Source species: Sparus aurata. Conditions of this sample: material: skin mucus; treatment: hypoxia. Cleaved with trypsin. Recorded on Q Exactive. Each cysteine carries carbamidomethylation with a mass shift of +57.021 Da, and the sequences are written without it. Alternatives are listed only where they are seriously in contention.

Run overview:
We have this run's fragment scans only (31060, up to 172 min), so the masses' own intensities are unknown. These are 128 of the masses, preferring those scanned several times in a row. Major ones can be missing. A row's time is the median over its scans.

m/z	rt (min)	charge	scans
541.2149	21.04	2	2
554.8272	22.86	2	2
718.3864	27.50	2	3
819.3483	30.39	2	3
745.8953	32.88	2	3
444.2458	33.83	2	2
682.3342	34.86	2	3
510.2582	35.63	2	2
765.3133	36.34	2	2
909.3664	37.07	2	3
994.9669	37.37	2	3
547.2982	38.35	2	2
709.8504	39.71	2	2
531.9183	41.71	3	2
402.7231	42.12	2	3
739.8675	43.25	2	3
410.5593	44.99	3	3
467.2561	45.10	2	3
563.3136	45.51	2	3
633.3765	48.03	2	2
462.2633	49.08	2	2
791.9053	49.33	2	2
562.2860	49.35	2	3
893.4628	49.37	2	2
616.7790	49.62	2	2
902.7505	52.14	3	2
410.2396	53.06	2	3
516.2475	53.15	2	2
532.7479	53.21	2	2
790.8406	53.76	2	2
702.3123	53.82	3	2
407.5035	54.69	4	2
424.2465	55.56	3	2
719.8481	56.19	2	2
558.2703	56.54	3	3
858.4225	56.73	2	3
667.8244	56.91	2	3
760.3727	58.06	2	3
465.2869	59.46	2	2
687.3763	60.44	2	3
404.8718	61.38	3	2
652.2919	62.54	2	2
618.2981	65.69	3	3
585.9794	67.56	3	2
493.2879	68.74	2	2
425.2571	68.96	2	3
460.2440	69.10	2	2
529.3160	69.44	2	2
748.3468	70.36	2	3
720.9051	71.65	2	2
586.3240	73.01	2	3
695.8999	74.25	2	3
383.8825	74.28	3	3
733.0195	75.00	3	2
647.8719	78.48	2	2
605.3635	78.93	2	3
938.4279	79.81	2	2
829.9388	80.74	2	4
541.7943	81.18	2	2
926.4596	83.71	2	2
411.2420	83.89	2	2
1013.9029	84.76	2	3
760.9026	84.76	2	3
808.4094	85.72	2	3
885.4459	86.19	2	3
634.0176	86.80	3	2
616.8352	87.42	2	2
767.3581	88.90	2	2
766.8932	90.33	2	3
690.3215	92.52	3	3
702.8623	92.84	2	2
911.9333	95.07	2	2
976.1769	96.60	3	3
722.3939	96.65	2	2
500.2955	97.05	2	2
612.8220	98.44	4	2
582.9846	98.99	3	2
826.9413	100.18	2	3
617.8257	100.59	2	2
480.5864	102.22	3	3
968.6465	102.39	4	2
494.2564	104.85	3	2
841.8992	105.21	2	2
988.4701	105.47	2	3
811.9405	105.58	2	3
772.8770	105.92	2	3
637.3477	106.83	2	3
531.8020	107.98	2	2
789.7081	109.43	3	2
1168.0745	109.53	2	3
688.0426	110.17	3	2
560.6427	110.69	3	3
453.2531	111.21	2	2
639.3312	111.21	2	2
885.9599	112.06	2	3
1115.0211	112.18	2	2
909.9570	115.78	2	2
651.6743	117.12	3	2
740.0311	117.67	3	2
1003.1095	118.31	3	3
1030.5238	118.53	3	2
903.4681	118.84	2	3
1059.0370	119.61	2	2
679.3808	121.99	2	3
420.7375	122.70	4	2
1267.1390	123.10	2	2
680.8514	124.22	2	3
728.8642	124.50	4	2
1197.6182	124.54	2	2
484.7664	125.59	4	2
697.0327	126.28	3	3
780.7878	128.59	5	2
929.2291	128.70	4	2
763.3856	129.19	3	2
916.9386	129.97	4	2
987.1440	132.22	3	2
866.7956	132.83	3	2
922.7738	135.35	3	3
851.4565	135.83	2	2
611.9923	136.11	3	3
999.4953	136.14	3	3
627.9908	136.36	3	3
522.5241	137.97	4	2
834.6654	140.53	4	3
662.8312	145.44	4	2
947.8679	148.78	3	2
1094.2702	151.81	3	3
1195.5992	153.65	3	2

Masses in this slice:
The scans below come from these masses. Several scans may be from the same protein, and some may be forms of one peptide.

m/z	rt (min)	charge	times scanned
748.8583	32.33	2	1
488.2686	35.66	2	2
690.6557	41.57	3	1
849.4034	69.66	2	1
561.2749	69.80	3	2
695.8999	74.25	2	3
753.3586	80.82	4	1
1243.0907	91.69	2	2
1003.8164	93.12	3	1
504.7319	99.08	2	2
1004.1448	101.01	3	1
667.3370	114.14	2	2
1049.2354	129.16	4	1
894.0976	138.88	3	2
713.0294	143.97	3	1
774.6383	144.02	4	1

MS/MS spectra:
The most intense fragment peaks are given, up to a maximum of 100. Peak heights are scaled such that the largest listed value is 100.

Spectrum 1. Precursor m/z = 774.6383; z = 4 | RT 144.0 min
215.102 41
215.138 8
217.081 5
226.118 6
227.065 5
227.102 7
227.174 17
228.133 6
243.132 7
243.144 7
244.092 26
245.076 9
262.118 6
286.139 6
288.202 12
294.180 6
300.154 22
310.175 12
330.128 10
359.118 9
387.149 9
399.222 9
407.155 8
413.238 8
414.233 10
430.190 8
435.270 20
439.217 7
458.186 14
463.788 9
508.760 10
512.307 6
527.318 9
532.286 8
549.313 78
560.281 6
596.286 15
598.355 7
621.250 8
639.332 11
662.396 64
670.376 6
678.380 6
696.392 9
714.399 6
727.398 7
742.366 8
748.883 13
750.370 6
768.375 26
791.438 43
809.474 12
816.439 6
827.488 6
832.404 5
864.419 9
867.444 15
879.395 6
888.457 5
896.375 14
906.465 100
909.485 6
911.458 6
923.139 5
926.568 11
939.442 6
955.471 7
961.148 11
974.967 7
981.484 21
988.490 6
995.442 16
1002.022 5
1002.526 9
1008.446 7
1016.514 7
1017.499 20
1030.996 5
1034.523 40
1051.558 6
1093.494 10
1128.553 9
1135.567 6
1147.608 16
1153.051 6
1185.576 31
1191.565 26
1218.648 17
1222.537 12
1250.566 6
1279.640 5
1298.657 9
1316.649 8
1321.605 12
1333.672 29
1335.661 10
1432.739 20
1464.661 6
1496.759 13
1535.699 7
Fragment assignments: b_2 (215.102), EL-CO internal (215.138), DE-CO internal (217.081), DE-H2O internal (227.065), IN internal (228.133), EL internal (243.132), NK internal (243.144), QD internal (244.092), DE internal (245.076), NF internal (262.118), VDA internal (286.139), y_2 (288.202), DAL internal (300.154), b_3 (330.128), b_4 (387.149), VDAL internal (399.222), DGAY internal (407.155), AKVD internal (414.233), a_5 (430.190), y_3 (435.270), b_5 (458.186), y_8-H2O^2+ (508.760), y_4-NH3 (532.286), y_4 (549.313), b_6 (621.250), y_5 (662.396), y_6 (791.438), y_14^2+ (816.439), b_15^2+ (832.404), y_7-H2O (888.457), y_7 (906.465), b_17^2+ (939.442), y_25^3+ (961.148), b_18^2+ (974.967), y_17^2+ (1002.022), y_17^2+ isotope (1002.526), y_8-H2O (1016.514), y_8-NH3 (1017.499), y_8 (1034.523), y_18^2+ (1051.558), b_10 (1093.494), y_9 (1147.608), b_21^2+ (1153.051), y_10 (1218.648), b_11 (1222.537), y_11-NH3 (1316.649), y_11 (1333.672), y_12 (1432.739), b_13 (1464.661), b_14 (1535.699)
Leading candidate: DVDGAYMNKVELEAKVDALQDEINFLR
Confidence: 99%
From: Keratin 5 (LOC115584555, A0A671UA90) (or a close relative)

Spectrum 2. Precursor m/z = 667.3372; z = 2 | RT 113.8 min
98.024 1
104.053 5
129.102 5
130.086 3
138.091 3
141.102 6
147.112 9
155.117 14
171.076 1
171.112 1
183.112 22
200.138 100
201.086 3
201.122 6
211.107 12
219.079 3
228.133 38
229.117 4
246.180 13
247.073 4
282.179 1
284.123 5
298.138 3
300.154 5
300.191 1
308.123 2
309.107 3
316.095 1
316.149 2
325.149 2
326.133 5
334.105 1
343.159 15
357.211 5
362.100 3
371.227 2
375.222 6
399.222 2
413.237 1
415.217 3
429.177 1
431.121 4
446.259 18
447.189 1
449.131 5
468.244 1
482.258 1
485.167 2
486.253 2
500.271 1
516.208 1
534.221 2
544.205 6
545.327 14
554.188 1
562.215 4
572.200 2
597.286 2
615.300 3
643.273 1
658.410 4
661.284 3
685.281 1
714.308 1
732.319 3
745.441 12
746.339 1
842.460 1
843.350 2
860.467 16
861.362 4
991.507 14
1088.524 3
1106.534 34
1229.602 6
Fragment assignments: Imm-M (104.053), y_1-H2O (129.102), y_1-NH3 (130.086), y_1 (147.112), VA internal (171.112), SI-H2O internal (183.112), a_2 (200.138), AE internal (201.086), SI internal (201.122), b_2-NH3 (211.107), DM-CO internal (219.079), b_2 (228.133), LD internal (229.117), y_2 (246.180), DM internal (247.073), SIV-H2O internal (282.179), DSI-H2O internal (298.138), VAE internal (300.154), SIV internal (300.191), MDS-H2O internal (316.095), DSI internal (316.149), b_3-H2O (325.149), b_3-NH3 (326.133), MDS internal (334.105), b_3 (343.159), y_3-H2O (357.211), DMD internal (362.100), SIVA internal (371.227), y_3 (375.222), VAEV internal (399.222), IVAE internal (413.237), DSIV internal (415.217), y_4 (446.259), MDSI internal (447.189), DMDS internal (449.131), y_5 (545.327), b_5-NH3 (572.200), y_6 (658.410), y_7 (745.441), y_8-H2O (842.460), y_8 (860.467), y_9 (991.507), y_10-H2O (1088.524), y_10 (1106.534)
Leading candidate: NLDMDSIVAEVK
Confidence: 99%
From: Keratin 5 (LOC115584555, A0A671UA90) (or a close relative)

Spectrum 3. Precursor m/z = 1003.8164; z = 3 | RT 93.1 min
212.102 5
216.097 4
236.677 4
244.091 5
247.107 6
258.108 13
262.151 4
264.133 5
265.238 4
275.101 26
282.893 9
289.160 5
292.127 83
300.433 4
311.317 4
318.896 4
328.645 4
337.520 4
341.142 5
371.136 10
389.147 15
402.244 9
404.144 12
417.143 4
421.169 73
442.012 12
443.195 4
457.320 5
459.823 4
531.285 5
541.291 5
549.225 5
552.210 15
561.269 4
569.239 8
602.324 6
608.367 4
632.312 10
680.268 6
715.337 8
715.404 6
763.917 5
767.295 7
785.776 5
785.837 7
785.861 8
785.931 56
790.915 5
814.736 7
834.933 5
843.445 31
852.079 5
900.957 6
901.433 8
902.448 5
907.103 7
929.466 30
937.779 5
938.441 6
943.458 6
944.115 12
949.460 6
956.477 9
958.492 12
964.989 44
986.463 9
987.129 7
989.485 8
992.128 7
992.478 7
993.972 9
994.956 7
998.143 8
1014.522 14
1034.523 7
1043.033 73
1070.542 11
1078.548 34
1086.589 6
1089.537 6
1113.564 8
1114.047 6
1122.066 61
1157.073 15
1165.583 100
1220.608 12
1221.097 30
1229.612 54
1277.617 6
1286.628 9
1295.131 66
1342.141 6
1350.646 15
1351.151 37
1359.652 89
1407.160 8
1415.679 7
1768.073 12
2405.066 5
Fragment assignments: QS internal (216.097), NE internal (244.091), QE internal (258.108), a_2 (264.133), b_2-NH3 (275.101), y_2 (289.160), b_2 (292.127), QEM-H2O internal (371.136), QEM internal (389.147), y_3 (402.244), b_3-NH3 (404.144), b_3 (421.169), y_4 (531.285), b_4 (552.210), y_5 (602.324), b_5 (680.268), y_6 (715.404), b_6 (767.295), y_13^2+ (785.931), y_14-NH3^2+ (834.933), y_14^2+ (843.445), y_15^2+ (900.957), y_16^2+ (929.466), y_26^3+ (949.460), y_17-NH3^2+ (956.477), y_8 (958.492), y_17^2+ (964.989), p-NH3^3+ (998.143), y_18^2+ (1014.522), y_19-NH3^2+ (1034.523), y_19^2+ (1043.033), y_20^2+ (1078.548), y_9 (1086.589), y_21^2+ (1122.066), y_22-NH3^2+ (1157.073), y_22^2+ (1165.583), y_23-H2O^2+ (1220.608), y_23-NH3^2+ (1221.097), y_23^2+ (1229.612), y_24-NH3^2+ (1286.628), y_24^2+ (1295.131), y_25-H2O^2+ (1350.646), y_25-H2O^2+ isotope (1351.151), y_25^2+ (1359.652)
Leading candidate: YQEMQSSAGVAGDDLRNTKNEIAELNR
Confidence: 99%
From: Keratin 5 (LOC115584555, A0A671UA90) (or a close relative)

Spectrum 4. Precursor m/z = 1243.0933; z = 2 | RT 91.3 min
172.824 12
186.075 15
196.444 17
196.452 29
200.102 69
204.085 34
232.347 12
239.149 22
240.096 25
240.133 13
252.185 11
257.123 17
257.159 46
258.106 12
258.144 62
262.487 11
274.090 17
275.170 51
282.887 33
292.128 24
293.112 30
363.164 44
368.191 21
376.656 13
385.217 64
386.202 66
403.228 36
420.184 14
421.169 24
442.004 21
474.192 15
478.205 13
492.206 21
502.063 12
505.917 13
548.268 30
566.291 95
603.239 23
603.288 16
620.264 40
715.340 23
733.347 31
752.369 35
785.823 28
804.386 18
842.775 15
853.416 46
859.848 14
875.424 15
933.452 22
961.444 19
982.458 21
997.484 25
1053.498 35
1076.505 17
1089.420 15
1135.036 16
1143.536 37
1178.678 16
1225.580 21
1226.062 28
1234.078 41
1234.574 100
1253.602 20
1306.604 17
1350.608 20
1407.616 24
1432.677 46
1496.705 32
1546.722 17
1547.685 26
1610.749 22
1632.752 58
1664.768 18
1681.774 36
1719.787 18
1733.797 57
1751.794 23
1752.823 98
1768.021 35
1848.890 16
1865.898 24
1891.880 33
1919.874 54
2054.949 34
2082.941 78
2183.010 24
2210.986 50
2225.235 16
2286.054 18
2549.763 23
Fragment assignments: b_2 (200.102), EQ-H2O internal (240.096), QQ internal (257.123), y_2-H2O (257.159), EQ internal (258.106), y_2-NH3 (258.144), y_2 (275.170), QY internal (292.128), YE internal (293.112), b_3 (363.164), y_3-H2O (385.217), y_3-NH3 (386.202), y_3 (403.228), YQQ internal (420.184), QYE internal (421.169), b_4-H2O (474.192), WYQ internal (478.205), b_4 (492.206), y_4 (566.291), b_5-NH3 (603.239), b_5 (620.264), b_6-H2O (715.340), b_6 (733.347), y_5 (752.369), b_7 (804.386), y_6 (853.416), b_8 (875.424), y_16^2+ (933.452), y_7 (982.458), y_17^2+ (997.484), y_8 (1053.498), b_10 (1076.505), y_19^2+ (1143.536), p-H2O^2+ (1234.078), p-NH3^2+ (1234.574), b_13 (1432.677), y_12 (1496.705), y_13 (1610.749), b_15 (1632.752), y_14-NH3 (1664.768), y_14 (1681.774), b_16 (1733.797), y_15 (1752.823), y_16-NH3 (1848.890), y_16 (1865.898), a_17 (1891.880), b_17 (1919.874), a_18 (2054.949), b_18 (2082.941), a_19 (2183.010), b_19 (2210.986), y_19 (2286.054)
Leading candidate: AQYEQIAANSRAEAETWYQQK
Confidence: 99%
From: Keratin 5 (LOC115584555, A0A671UA90) (or a close relative)

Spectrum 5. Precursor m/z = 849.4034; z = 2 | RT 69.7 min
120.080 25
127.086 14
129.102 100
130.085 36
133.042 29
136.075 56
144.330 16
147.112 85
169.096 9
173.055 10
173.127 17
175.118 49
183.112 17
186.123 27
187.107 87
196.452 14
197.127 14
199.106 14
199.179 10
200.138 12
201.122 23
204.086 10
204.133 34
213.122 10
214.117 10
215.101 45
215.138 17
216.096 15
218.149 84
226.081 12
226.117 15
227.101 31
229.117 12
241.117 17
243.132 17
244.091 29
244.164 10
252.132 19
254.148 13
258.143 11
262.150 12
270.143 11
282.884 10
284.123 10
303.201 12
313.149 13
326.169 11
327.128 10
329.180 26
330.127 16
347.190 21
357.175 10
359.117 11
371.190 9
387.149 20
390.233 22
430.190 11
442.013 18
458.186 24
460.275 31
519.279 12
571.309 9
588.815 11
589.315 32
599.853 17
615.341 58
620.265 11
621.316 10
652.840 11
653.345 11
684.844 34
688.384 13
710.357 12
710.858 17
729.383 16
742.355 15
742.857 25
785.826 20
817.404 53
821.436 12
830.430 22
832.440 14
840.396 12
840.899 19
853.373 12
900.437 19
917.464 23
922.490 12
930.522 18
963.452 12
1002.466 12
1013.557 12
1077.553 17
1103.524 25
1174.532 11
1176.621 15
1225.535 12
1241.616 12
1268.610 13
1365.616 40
Relative to scan 1, the neutral mass is about 1397.73 Da lighter. Recurring here: that scan's b_2, b_3, b_4 and b_5.
Fragment assignments: y_1-H2O (129.102), y_1-NH3 (130.085), Imm-Y (136.075), y_1 (147.112), a_2 (187.107), y_2-H2O (200.138), y_2-NH3 (201.122), b_2 (215.101), y_2 (218.149), DGA internal (244.091), y_3-H2O (329.180), b_3 (330.127), y_3 (347.190), b_4 (387.149), a_5 (430.190), b_5 (458.186), y_4 (460.275), y_5-H2O (571.309), y_5 (589.315), y_12-CH4SO^2+ (652.840), y_12-CH4SO^2+ isotope (653.345), y_12^2+ (684.844), y_6 (688.384), y_13-CH4SO^2+ (710.357), y_13-CH4SO^2+ isotope (710.858), y_13^2+ (742.355), y_13^2+ isotope (742.857), p-CH4SO^2+ (817.404), p-H2O^2+ (840.396), p-H2O^2+ isotope (840.899), y_8 (930.522), y_9-CH4SO (1013.557), y_9 (1077.553), b_11-CH4SO (1174.532), y_10-CH4SO (1176.621)
Leading candidate: DVDGAYM(ox)NKVELEAK
Confidence: 99%
From: Keratin 5 (LOC115584555, A0A671UA90) (or a close relative)

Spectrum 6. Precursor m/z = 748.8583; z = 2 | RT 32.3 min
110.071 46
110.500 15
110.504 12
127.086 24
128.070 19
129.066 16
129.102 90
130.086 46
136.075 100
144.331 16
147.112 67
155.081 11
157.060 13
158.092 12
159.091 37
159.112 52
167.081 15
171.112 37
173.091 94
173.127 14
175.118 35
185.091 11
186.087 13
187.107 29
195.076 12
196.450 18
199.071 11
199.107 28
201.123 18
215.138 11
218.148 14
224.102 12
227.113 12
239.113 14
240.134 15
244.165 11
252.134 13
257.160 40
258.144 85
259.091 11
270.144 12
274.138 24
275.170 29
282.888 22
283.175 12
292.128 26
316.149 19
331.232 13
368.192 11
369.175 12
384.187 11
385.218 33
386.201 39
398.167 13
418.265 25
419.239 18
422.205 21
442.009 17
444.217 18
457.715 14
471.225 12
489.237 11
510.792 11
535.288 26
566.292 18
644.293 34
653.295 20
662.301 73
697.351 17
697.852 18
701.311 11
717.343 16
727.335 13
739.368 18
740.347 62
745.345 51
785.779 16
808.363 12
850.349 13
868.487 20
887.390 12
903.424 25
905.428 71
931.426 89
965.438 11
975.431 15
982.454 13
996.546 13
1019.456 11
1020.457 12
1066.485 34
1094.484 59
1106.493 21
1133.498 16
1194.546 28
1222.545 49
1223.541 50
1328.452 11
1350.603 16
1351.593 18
Relative to scan 4, this peptide measures about 988.47 Da lighter. Recurring here: scan 4's y_2, y_4 and y_7. Moved by the same mass: scan 4's b_13 to 444.217 (b_4 here), b_15 to 644.293 (b_6 here), b_18 to 1094.484 (b_9 here).
Fragment assignments: y_1-H2O (129.102), y_1-NH3 (130.086), Imm-Y (136.075), y_1 (147.112), Imm-W (159.091), b_2-NH3 (227.113), y_2-H2O (257.160), y_2-NH3 (258.144), y_2 (275.170), y_3-H2O (385.218), y_3-NH3 (386.201), b_4 (444.217), y_4 (566.292), b_6 (644.293), b_7-H2O (727.335), p-NH3^2+ (740.347), b_7 (745.345), a_8 (903.424), b_8 (931.426), y_7-NH3 (965.438), y_7 (982.454), a_9 (1066.485), b_9 (1094.484), a_10 (1194.546), b_10 (1222.545), b_10 isotope (1223.541), b_11 (1350.603)
Leading candidate: SRAEAETWYQQK
Confidence: 99%
From: Keratin 5 (LOC115584555, A0A671UA90) (or a close relative)

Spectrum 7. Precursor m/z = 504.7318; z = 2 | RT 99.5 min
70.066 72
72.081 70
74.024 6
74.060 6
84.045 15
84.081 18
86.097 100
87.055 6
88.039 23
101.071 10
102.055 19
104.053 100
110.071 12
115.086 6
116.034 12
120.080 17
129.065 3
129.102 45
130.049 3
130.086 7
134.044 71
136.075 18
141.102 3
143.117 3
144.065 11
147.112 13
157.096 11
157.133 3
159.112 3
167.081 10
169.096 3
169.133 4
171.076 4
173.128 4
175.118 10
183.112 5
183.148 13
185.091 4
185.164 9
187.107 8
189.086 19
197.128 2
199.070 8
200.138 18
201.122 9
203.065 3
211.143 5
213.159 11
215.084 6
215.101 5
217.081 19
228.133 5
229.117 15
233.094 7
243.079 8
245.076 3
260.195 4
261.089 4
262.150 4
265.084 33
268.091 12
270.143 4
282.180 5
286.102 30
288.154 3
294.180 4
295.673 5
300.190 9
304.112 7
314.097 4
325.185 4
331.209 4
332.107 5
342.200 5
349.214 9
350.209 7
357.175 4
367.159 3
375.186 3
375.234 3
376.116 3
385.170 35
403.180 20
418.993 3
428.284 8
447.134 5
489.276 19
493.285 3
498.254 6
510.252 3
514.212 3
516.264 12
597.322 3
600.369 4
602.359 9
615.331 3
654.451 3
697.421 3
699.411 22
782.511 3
Fragment assignments: Imm-V (72.081), Imm-T (74.060), Imm-E-H2O (84.045), Imm-L/I (86.097), a_1 (88.039), Imm-E (102.055), Imm-M (104.053), y_1-H2O (116.034), y_1 (134.044), SV-CO internal (159.112), SV-H2O internal (169.096), VI-CO internal (185.164), SV internal (187.107), a_2 (189.086), b_2-H2O (199.070), VE-CO internal (201.122), VI internal (213.159), b_2 (217.081), VE internal (229.117), EM-CO internal (233.094), EM-H2O internal (243.079), EM internal (261.089), y_2 (265.084), TSV-H2O internal (270.143), SVI-H2O internal (282.180), b_3-H2O (286.102), TSV internal (288.154), SVI internal (300.190), b_3 (304.112), IVE internal (342.200), a_4 (375.186), y_3-H2O (376.116), b_4-H2O (385.170), b_4 (403.180), b_5-H2O (498.254), b_5 (516.264), b_6-H2O (597.322), b_6 (615.331)
Leading candidate: DTSVIVEMD
Confidence: 99%
From: Keratin 5 (LOC115584555, A0A671UA90) (or a close relative)

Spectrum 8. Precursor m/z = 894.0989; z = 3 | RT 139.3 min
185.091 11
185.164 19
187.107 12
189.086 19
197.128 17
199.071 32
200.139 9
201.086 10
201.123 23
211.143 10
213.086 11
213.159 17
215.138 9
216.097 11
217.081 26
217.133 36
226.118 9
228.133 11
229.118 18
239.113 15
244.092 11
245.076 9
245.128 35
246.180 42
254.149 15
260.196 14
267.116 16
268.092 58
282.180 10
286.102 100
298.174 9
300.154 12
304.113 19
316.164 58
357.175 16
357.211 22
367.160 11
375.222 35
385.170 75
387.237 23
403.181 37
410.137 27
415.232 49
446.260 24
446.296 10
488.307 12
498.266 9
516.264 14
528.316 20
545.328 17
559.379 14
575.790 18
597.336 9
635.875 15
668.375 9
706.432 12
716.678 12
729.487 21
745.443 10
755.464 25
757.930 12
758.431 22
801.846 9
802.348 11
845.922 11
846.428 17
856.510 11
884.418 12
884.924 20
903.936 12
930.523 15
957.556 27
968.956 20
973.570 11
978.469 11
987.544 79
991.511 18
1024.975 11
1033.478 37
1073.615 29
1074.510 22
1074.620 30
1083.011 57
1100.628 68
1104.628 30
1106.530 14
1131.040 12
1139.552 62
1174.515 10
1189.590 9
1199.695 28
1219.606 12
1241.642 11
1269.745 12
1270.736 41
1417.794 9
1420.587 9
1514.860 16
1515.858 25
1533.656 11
Compared with scan 2, this peptide measures about 1346.62 Da heavier. The peaks in common include that scan's y_2, y_3, y_4, y_5, y_7, y_9 and y_10.
Fragment assignments: a_2 (189.086), b_2-H2O (199.071), b_2 (217.081), y_2 (246.180), b_3-H2O (286.102), VAE internal (300.154), b_3 (304.113), y_3-H2O (357.211), y_3 (375.222), b_4-H2O (385.170), b_4 (403.181), y_4 (446.260), b_5 (516.264), y_5 (545.328), y_7 (745.443), y_15^2+ (845.922), y_15^2+ isotope (846.428), y_17^2+ (968.956), y_9 (991.511), y_18^2+ (1033.478), y_19^2+ (1083.011), y_10 (1106.530), y_20-NH3^2+ (1131.040), y_20^2+ (1139.552)
Leading candidate: DTSVIVEMDNSRNLDMDSIVAEVK
Confidence: 99%
From: Keratin 5 (LOC115584555, A0A671UA90) (or a close relative)
Looks chimeric with: ASIPFAVIGSNQLIEVK (2+, m/z 893.51): y_4 (488.307), y_8 (930.523), y_9 (987.544), y_10 (1100.628), y_11 (1199.695), y_12 (1270.736), y_13 (1417.794), y_14 (1514.860)

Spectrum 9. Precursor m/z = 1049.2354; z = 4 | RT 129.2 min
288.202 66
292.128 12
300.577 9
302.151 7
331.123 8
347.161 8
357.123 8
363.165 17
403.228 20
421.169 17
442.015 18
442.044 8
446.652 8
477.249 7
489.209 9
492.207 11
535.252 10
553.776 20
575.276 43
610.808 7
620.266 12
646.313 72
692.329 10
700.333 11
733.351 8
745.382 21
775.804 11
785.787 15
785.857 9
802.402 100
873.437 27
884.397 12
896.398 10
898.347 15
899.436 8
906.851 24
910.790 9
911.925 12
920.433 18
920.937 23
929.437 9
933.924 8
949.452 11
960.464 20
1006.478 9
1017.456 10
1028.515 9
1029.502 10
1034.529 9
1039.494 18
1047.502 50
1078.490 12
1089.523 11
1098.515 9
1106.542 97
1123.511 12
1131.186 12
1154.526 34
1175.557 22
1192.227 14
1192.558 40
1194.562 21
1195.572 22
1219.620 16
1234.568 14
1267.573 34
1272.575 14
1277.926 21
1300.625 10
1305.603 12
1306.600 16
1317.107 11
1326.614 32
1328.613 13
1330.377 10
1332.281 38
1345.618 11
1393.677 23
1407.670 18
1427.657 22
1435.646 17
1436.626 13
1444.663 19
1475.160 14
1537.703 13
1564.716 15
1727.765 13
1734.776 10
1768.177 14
Relative to scan 4, this peptide measures about 1708.74 Da heavier. The peaks in common include that scan's b_3, b_4, b_5 and b_6.
Fragment assignments: y_2 (288.202), QY internal (292.128), b_3 (363.165), y_3 (403.228), QYE internal (421.169), b_4 (492.207), y_5 (575.276), b_5 (620.266), y_6 (646.313), b_6 (733.351), y_7 (745.382), y_8 (802.402), y_9 (873.437), b_23^3+ (920.433), y_10 (960.464), y_11-H2O (1029.502), y_11 (1047.502), y_31^3+ (1154.526), y_12 (1175.557), y_32^3+ (1192.227), y_32^3+ isotope (1192.558), b_21^2+ (1234.568), y_22-NH3^2+ (1272.575), y_34^3+ (1277.926), y_13 (1306.600), y_35^3+ (1332.281), y_23^2+ (1345.618), y_14 (1435.646), y_25-H2O^2+ (1436.626), b_24^2+ (1444.663), b_16 (1734.776)
Leading candidate: AQYEQIAAN(deam)SRAEAETWYQQKYQEMQSSAGVAGDDLR
Confidence: 75%
Also possible: AQYEQIAANSR(cit)AEAETWYQQKYQEMQSSAGVAGDDLR (10%)
Localization is not certain.
From: Keratin 5 (LOC115584555, A0A671UA90) (or a close relative)

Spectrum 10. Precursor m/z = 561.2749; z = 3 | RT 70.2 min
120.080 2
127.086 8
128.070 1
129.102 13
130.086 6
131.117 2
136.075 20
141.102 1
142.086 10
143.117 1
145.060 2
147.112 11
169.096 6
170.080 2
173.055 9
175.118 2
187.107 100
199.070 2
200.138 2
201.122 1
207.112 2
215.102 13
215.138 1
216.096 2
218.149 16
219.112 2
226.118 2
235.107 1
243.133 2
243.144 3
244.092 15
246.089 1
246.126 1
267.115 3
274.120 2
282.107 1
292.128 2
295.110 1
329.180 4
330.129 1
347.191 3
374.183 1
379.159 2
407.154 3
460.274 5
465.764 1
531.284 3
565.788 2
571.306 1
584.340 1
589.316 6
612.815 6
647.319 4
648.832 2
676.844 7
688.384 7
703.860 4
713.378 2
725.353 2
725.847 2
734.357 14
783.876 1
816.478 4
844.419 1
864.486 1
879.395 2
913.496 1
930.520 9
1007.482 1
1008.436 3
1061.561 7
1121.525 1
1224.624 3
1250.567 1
Compared with scan 5, the neutral mass is about 15.99 Da lighter. Shared peaks include scan 5's b_3, y_1, y_2, y_3, y_4, y_5, y_6 and y_8. Moved by the same mass, divided by the ion's charge: scan 5's y_9 to 1061.561, y_12^2+ to 676.844, y_13^2+ to 734.357.
Fragment assignments: y_1-H2O (129.102), y_1-NH3 (130.086), Imm-Y (136.075), DG-CO internal (145.060), y_1 (147.112), DG internal (173.055), a_2 (187.107), y_2-H2O (200.138), y_2-NH3 (201.122), AY-CO internal (207.112), b_2 (215.102), EL-CO internal (215.138), y_2 (218.149), AY internal (235.107), EL internal (243.133), NK internal (243.144), DGA internal (244.092), MN internal (246.089), YM-CO internal (267.115), GAY internal (292.128), YM internal (295.110), y_3-H2O (329.180), b_3 (330.129), y_3 (347.191), MNK internal (374.183), DGAY internal (407.154), y_4 (460.274), y_8^2+ (465.764), y_9^2+ (531.284), y_5-H2O (571.306), y_5 (589.316), y_10^2+ (612.815), y_12^2+ (676.844), y_6 (688.384), y_13-H2O^2+ (725.353), y_13-NH3^2+ (725.847), y_13^2+ (734.357), y_7 (816.478), y_8-NH3 (913.496), y_8 (930.520), y_9 (1061.561), y_10 (1224.624)
Leading candidate: DVDGAYMNKVELEAK
Confidence: 99%
From: Keratin 5 (LOC115584555, A0A671UA90) (or a close relative)

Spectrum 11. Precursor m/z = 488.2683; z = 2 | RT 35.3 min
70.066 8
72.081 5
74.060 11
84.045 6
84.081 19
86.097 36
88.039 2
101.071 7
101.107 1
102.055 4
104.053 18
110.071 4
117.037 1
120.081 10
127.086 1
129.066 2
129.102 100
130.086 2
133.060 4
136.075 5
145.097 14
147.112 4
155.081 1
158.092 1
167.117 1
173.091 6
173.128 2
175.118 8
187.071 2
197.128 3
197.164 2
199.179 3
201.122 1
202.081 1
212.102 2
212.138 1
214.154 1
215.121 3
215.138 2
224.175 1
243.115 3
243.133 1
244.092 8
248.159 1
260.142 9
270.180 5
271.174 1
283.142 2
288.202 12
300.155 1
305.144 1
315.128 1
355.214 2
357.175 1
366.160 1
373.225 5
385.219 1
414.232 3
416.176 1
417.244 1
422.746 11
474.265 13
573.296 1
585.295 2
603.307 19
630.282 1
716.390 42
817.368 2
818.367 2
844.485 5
Fragment assignments: Imm-E-H2O (84.045), Imm-K-NH3 (84.081), Imm-L/I (86.097), Imm-K (101.107), Imm-E (102.055), Imm-M (104.053), y_1-NH3 (158.092), y_1 (175.118), EG internal (187.071), LE-CO internal (215.138), b_2-NH3 (243.115), LE internal (243.133), b_2 (260.142), y_2-NH3 (271.174), y_2 (288.202), LEG internal (300.155), b_3-H2O (355.214), b_3 (373.225), y_7-NH3^2+ (414.232), y_3 (417.244), y_7^2+ (422.746), y_4 (474.265), y_5-H2O (585.295), y_5 (603.307), y_6 (716.390), y_7 (844.485)
Leading candidate: MKLEGELR
Confidence: 99%
From: Keratin 5 (LOC115584555, A0A671UA90) (or a close relative)
Looks chimeric with: TADQLLDETSHTK (3+, m/z 486.91): y_1 (147.112), b_2 (173.091), y_2 (248.159), y_3 (385.219), b_4 (416.176), y_5 (573.296), y_7 (817.368)

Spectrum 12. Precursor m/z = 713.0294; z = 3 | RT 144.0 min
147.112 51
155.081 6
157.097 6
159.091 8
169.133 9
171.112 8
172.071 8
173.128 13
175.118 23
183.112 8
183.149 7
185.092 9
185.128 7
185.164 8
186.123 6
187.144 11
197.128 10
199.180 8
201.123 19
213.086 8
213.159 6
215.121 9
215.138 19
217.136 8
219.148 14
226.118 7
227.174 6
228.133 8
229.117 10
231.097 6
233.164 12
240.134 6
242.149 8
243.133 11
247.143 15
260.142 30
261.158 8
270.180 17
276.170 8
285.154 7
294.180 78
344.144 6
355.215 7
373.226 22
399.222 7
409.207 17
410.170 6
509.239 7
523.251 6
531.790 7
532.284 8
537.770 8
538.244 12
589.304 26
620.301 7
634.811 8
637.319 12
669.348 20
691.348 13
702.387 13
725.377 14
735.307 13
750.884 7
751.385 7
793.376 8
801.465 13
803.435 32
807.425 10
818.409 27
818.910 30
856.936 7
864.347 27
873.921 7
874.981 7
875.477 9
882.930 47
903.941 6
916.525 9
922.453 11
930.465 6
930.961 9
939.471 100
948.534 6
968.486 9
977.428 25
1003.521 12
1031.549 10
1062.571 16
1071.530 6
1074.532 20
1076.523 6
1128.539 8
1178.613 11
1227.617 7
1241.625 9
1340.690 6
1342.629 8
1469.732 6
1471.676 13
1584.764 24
Compared with scan 11, this peptide measures about 1161.54 Da heavier. Shared peaks include that scan's b_2 and b_3. Shifted by that mass, divided by the ion's charge: scan 11's y_7^2+ to 1003.521 (y_17^2+ here).
Fragment assignments: y_1 (147.112), b_2 (260.142), GLV internal (270.180), y_2-H2O (276.170), y_2 (294.180), VED internal (344.144), b_3-H2O (355.215), b_3 (373.226), GLVE internal (399.222), y_3 (409.207), y_4 (538.244), y_5 (637.319), y_17^3+ (669.348), y_12^2+ (725.377), b_13^2+ (750.884), b_13^2+ isotope (751.385), y_7 (807.425), y_14^2+ (818.409), y_14^2+ isotope (818.910), y_15-H2O^2+ (873.921), y_15^2+ (882.930), b_16^2+ (922.453), y_16-H2O^2+ (930.465), y_16-NH3^2+ (930.961), y_16^2+ (939.471), y_17^2+ (1003.521)
Leading candidate: MKLEGELRNMQGLVEDFK
Confidence: 99%
From: Keratin 5 (LOC115584555, A0A671UA90) (or a close relative)

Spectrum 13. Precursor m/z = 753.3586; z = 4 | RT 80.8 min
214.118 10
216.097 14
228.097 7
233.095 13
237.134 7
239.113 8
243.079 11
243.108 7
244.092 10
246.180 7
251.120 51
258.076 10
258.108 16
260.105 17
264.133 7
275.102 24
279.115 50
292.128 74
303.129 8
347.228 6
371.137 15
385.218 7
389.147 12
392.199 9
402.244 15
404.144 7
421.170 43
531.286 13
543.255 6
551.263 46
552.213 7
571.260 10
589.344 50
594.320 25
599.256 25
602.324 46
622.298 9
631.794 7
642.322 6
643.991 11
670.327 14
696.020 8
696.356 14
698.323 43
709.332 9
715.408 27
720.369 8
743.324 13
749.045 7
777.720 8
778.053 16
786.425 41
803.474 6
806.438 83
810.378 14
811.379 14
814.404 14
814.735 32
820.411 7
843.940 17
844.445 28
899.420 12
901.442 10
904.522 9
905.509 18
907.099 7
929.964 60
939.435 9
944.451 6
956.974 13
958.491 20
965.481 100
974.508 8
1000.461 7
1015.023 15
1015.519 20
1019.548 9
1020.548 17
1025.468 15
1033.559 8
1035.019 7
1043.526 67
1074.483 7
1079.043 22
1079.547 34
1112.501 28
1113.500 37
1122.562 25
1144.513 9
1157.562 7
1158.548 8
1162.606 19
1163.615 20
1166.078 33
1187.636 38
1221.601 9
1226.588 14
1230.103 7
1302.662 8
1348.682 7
Relative to scan 3, the neutral mass is about 0.98 Da heavier. The peaks in common include scan 3's b_2, b_3, b_4, y_3, y_4, y_5, y_6 and y_8. Moved by the same mass, divided by the ion's charge: that scan's y_13^2+ to 786.425, y_14^2+ to 843.940, y_16^2+ to 929.964, y_17^2+ to 965.481, y_18^2+ to 1015.023.
Fragment assignments: QS internal (216.097), NE internal (244.092), QE internal (258.108), MQ internal (260.105), a_2 (264.133), b_2-NH3 (275.102), b_2 (292.128), QSS internal (303.129), QEM-H2O internal (371.137), y_3-NH3 (385.218), QEM internal (389.147), y_3 (402.244), b_3-NH3 (404.144), b_3 (421.170), y_4 (531.286), b_4 (552.213), y_10^2+ (594.320), y_5 (602.324), y_17^3+ (643.991), y_19^3+ (696.020), y_19^3+ isotope (696.356), y_6 (715.408), y_22^3+ (777.720), y_22^3+ isotope (778.053), y_13^2+ (786.425), y_23^3+ (820.411), y_14^2+ (843.940), y_7 (844.445), y_25^3+ (907.099), y_16^2+ (929.964), y_17-NH3^2+ (956.974), y_8 (958.491), y_17^2+ (965.481), y_18^2+ (1015.023), y_18^2+ isotope (1015.519), y_19-NH3^2+ (1035.019), y_19^2+ (1043.526), y_20^2+ (1079.043), y_20^2+ isotope (1079.547), y_21^2+ (1122.562), y_22-NH3^2+ (1157.562), y_22^2+ (1166.078), y_10 (1187.636), y_23-NH3^2+ (1221.601), y_23^2+ (1230.103), y_11 (1302.662)
Leading candidate: YQEMQSSAGVAGDDLRN(deam)TKNEIAELNR
Confidence: 98%
From: Keratin 5 (LOC115584555, A0A671UA90) (or a close relative)

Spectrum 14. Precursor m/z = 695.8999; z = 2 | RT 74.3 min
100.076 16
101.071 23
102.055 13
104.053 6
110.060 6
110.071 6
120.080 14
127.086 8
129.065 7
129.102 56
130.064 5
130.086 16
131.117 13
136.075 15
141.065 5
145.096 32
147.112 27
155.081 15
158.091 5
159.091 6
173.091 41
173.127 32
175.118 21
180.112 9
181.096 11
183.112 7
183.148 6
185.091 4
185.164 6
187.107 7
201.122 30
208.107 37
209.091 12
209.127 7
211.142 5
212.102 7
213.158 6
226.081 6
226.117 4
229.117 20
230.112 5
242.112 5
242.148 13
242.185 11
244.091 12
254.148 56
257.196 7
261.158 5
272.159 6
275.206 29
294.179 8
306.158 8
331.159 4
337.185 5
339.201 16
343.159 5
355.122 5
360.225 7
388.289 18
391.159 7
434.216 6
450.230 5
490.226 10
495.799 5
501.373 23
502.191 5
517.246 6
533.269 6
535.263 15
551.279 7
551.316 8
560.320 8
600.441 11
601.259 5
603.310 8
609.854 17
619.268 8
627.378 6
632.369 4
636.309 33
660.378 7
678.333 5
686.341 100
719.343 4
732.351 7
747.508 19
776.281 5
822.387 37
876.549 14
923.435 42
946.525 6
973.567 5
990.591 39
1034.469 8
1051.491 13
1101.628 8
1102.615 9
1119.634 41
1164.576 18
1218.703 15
Fragment assignments: Imm-E (102.055), Imm-F (120.080), y_1-H2O (129.102), y_1-NH3 (130.086), a_2 (145.096), y_1 (147.112), b_2-H2O (155.081), b_2 (173.091), b_3-H2O (254.148), y_2-H2O (257.196), b_3 (272.159), y_2 (275.206), VEN internal (343.159), FVL internal (360.225), y_3 (388.289), NEF internal (391.159), NEFV internal (490.226), y_8^2+ (495.799), y_4 (501.373), y_9-H2O^2+ (551.316), y_9^2+ (560.320), y_5 (600.441), y_10^2+ (609.854), y_11^2+ (660.378), y_6 (747.508), y_7 (876.549), y_8-NH3 (973.567), y_8 (990.591), y_9-H2O (1101.628), y_9-NH3 (1102.615), y_9 (1119.634), y_10 (1218.703)
Leading candidate: ATVENEFVLLKK
Confidence: 99%
From: Keratin 5 (LOC115584555, A0A671UA90) (or a close relative)

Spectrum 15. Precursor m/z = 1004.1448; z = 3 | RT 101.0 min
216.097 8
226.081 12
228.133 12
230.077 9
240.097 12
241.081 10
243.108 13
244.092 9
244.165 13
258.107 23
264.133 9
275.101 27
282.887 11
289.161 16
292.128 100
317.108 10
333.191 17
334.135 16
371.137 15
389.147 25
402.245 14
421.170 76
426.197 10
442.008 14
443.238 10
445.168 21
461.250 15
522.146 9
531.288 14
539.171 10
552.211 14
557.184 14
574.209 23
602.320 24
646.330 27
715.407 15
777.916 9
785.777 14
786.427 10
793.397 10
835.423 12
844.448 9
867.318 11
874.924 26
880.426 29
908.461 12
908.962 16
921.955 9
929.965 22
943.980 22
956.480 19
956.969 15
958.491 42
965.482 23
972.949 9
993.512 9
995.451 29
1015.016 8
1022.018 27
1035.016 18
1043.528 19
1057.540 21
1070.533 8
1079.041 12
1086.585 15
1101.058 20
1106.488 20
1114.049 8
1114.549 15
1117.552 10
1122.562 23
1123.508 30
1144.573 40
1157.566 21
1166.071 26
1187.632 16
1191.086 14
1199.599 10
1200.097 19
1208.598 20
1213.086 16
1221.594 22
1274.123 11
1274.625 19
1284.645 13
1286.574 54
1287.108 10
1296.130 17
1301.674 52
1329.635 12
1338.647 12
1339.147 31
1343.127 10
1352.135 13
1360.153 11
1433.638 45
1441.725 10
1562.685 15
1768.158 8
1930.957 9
The same neutral mass as scan 13, at another charge, but 20 min later. A modification may sit on another residue here, which would move the fragments between the two sites. Shared peaks include that scan's y_13^2+, y_16^2+, y_17^2+, y_18^2+, y_19^2+, y_20^2+, y_21^2+ and y_22^2+.
Fragment assignments: QS internal (216.097), NE-H2O internal (226.081), LN internal (228.133), QE-H2O internal (240.097), NE internal (244.092), QE internal (258.107), a_2 (264.133), b_2-NH3 (275.101), y_2 (289.161), b_2 (292.128), QEM-H2O internal (371.137), QEM internal (389.147), y_3 (402.245), b_3 (421.170), y_4 (531.288), b_4 (552.211), y_5 (602.320), y_6 (715.407), y_13-NH3^2+ (777.916), y_13^2+ (786.427), y_14-NH3^2+ (835.423), y_7 (844.448), y_16^2+ (929.965), y_17-H2O^2+ (956.480), y_17-NH3^2+ (956.969), y_8 (958.491), y_17^2+ (965.482), y_18^2+ (1015.016), y_19-NH3^2+ (1035.016), y_19^2+ (1043.528), y_20-NH3^2+ (1070.533), y_20^2+ (1079.041), y_9 (1086.585), y_21-NH3^2+ (1114.049), y_21-NH3^2+ isotope (1114.549), y_21^2+ (1122.562), y_22-NH3^2+ (1157.566), y_22^2+ (1166.071), y_10 (1187.632), y_23-NH3^2+ (1221.594), y_11-NH3 (1284.645), y_24-NH3^2+ (1287.108), y_11 (1301.674), y_25^2+ (1360.153), y_12-NH3 (1441.725)
Leading candidate: YQEMQSSAGVAGDDLR(cit)NTKNEIAELNR
Confidence: 90%
From: Keratin 5 (LOC115584555, A0A671UA90) (or a close relative)

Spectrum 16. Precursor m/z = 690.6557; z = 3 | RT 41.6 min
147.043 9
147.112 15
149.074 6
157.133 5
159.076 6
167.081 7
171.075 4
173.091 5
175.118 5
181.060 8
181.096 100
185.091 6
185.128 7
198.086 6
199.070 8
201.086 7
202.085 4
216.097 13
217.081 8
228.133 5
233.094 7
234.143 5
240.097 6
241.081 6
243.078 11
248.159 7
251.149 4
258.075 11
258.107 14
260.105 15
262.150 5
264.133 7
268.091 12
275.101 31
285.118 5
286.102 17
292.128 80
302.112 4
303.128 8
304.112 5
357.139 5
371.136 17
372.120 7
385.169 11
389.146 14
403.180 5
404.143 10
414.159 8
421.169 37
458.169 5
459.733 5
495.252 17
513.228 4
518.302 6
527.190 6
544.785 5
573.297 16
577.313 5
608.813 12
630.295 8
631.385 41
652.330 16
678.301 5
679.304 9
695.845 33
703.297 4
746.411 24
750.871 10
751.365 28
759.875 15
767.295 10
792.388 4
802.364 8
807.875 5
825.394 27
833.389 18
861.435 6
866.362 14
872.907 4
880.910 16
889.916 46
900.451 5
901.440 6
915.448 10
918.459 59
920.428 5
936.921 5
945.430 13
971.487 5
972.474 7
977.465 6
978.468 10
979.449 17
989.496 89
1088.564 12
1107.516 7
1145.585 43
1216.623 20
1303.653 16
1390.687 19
Compared with scan 3, the neutral mass is about 939.48 Da lighter. Shared peaks include scan 3's b_2, b_3 and b_6. Shifted by that mass, divided by the ion's charge: scan 3's y_9 to 147.112 (y_1 here), y_16^2+ to 459.733 (y_8^2+ here), y_17^2+ to 495.252 (y_9^2+ here), y_18^2+ to 544.785 (y_10^2+ here), y_19^2+ to 573.297 (y_11^2+ here).
Fragment assignments: y_1 (147.112), SA internal (159.076), y_3-NH3^2+ (173.091), QS-H2O internal (198.086), QS internal (216.097), AGV internal (228.133), QE-H2O internal (240.097), y_2 (248.159), QE internal (258.107), MQ internal (260.105), a_2 (264.133), b_2-NH3 (275.101), QSS-H2O internal (285.118), b_2 (292.128), QSS internal (303.128), QEM-H2O internal (371.136), QEM internal (389.146), b_3-NH3 (404.143), b_3 (421.169), y_8^2+ (459.733), y_9^2+ (495.252), y_4 (518.302), y_10^2+ (544.785), y_11^2+ (573.297), y_12^2+ (608.813), y_5 (631.385), y_13^2+ (652.330), y_14^2+ (695.845), y_6 (746.411), y_15-H2O^2+ (750.871), y_15-NH3^2+ (751.365), y_15^2+ (759.875), b_6 (767.295), y_16^2+ (825.394), y_7 (861.435), y_17-H2O^2+ (880.910), y_17^2+ (889.916), y_8-H2O (900.451), y_8-NH3 (901.440), y_8 (918.459), y_18-NH3^2+ (945.430), y_9-H2O (971.487), y_9-NH3 (972.474), y_9 (989.496), y_10 (1088.564), y_11 (1145.585), y_12 (1216.623), y_13 (1303.653), y_14 (1390.687)
Leading candidate: YQEMQSSAGVAGDDLRNTK
Confidence: 99%
From: Keratin 5 (LOC115584555, A0A671UA90) (or a close relative)
Looks chimeric with: DTSVIVEM(ox)DNSR (2+, m/z 691.31): y_1 (175.118), b_2 (217.081), y_2 (262.150), b_3 (304.112), b_4 (403.180), y_7 (866.362), y_8 (979.449)

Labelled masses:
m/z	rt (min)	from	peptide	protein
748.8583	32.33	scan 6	SRAEAETWYQQK	Keratin 5 (A0A671UA90) (or a close relative)
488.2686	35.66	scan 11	MKLEGELR	Keratin 5 (A0A671UA90) (or a close relative)
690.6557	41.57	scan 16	YQEMQSSAGVAGDDLRNTK	Keratin 5 (A0A671UA90) (or a close relative)
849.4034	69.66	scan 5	DVDGAYM(ox)NKVELEAK	Keratin 5 (A0A671UA90) (or a close relative)
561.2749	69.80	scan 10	DVDGAYMNKVELEAK	Keratin 5 (A0A671UA90) (or a close relative)
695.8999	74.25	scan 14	ATVENEFVLLKK	Keratin 5 (A0A671UA90) (or a close relative)
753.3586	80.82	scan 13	YQEMQSSAGVAGDDLRN(deam)TKNEIAELNR	Keratin 5 (A0A671UA90) (or a close relative)
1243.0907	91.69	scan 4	AQYEQIAANSRAEAETWYQQK	Keratin 5 (A0A671UA90) (or a close relative)
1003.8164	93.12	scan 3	YQEMQSSAGVAGDDLRNTKNEIAELNR	Keratin 5 (A0A671UA90) (or a close relative)
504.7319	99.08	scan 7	DTSVIVEMD	Keratin 5 (A0A671UA90) (or a close relative)
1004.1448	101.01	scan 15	YQEMQSSAGVAGDDLR(cit)NTKNEIAELNR	Keratin 5 (A0A671UA90) (or a close relative)
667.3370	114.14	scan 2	NLDMDSIVAEVK	Keratin 5 (A0A671UA90) (or a close relative)
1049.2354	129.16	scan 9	AQYEQIAAN(deam)SRAEAETWYQQKYQEMQSSAGVAGDDLR (site uncertain)	Keratin 5 (A0A671UA90) (or a close relative)
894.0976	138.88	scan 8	DTSVIVEMDNSRNLDMDSIVAEVK	Keratin 5 (A0A671UA90) (or a close relative)
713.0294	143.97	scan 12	MKLEGELRNMQGLVEDFK	Keratin 5 (A0A671UA90) (or a close relative)
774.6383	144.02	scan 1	DVDGAYMNKVELEAKVDALQDEINFLR	Keratin 5 (A0A671UA90) (or a close relative)

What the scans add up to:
- Scans 1, 2, 3, 4, 5, 6, 7, 8, 9, 10, 11, 12, 13, 14, 15 and 16: 13 peptides of Keratin 5 (LOC115584555, A0A671UA90). These scans cover residues 226-243, 254-292 and 308-379 of its 561 residues.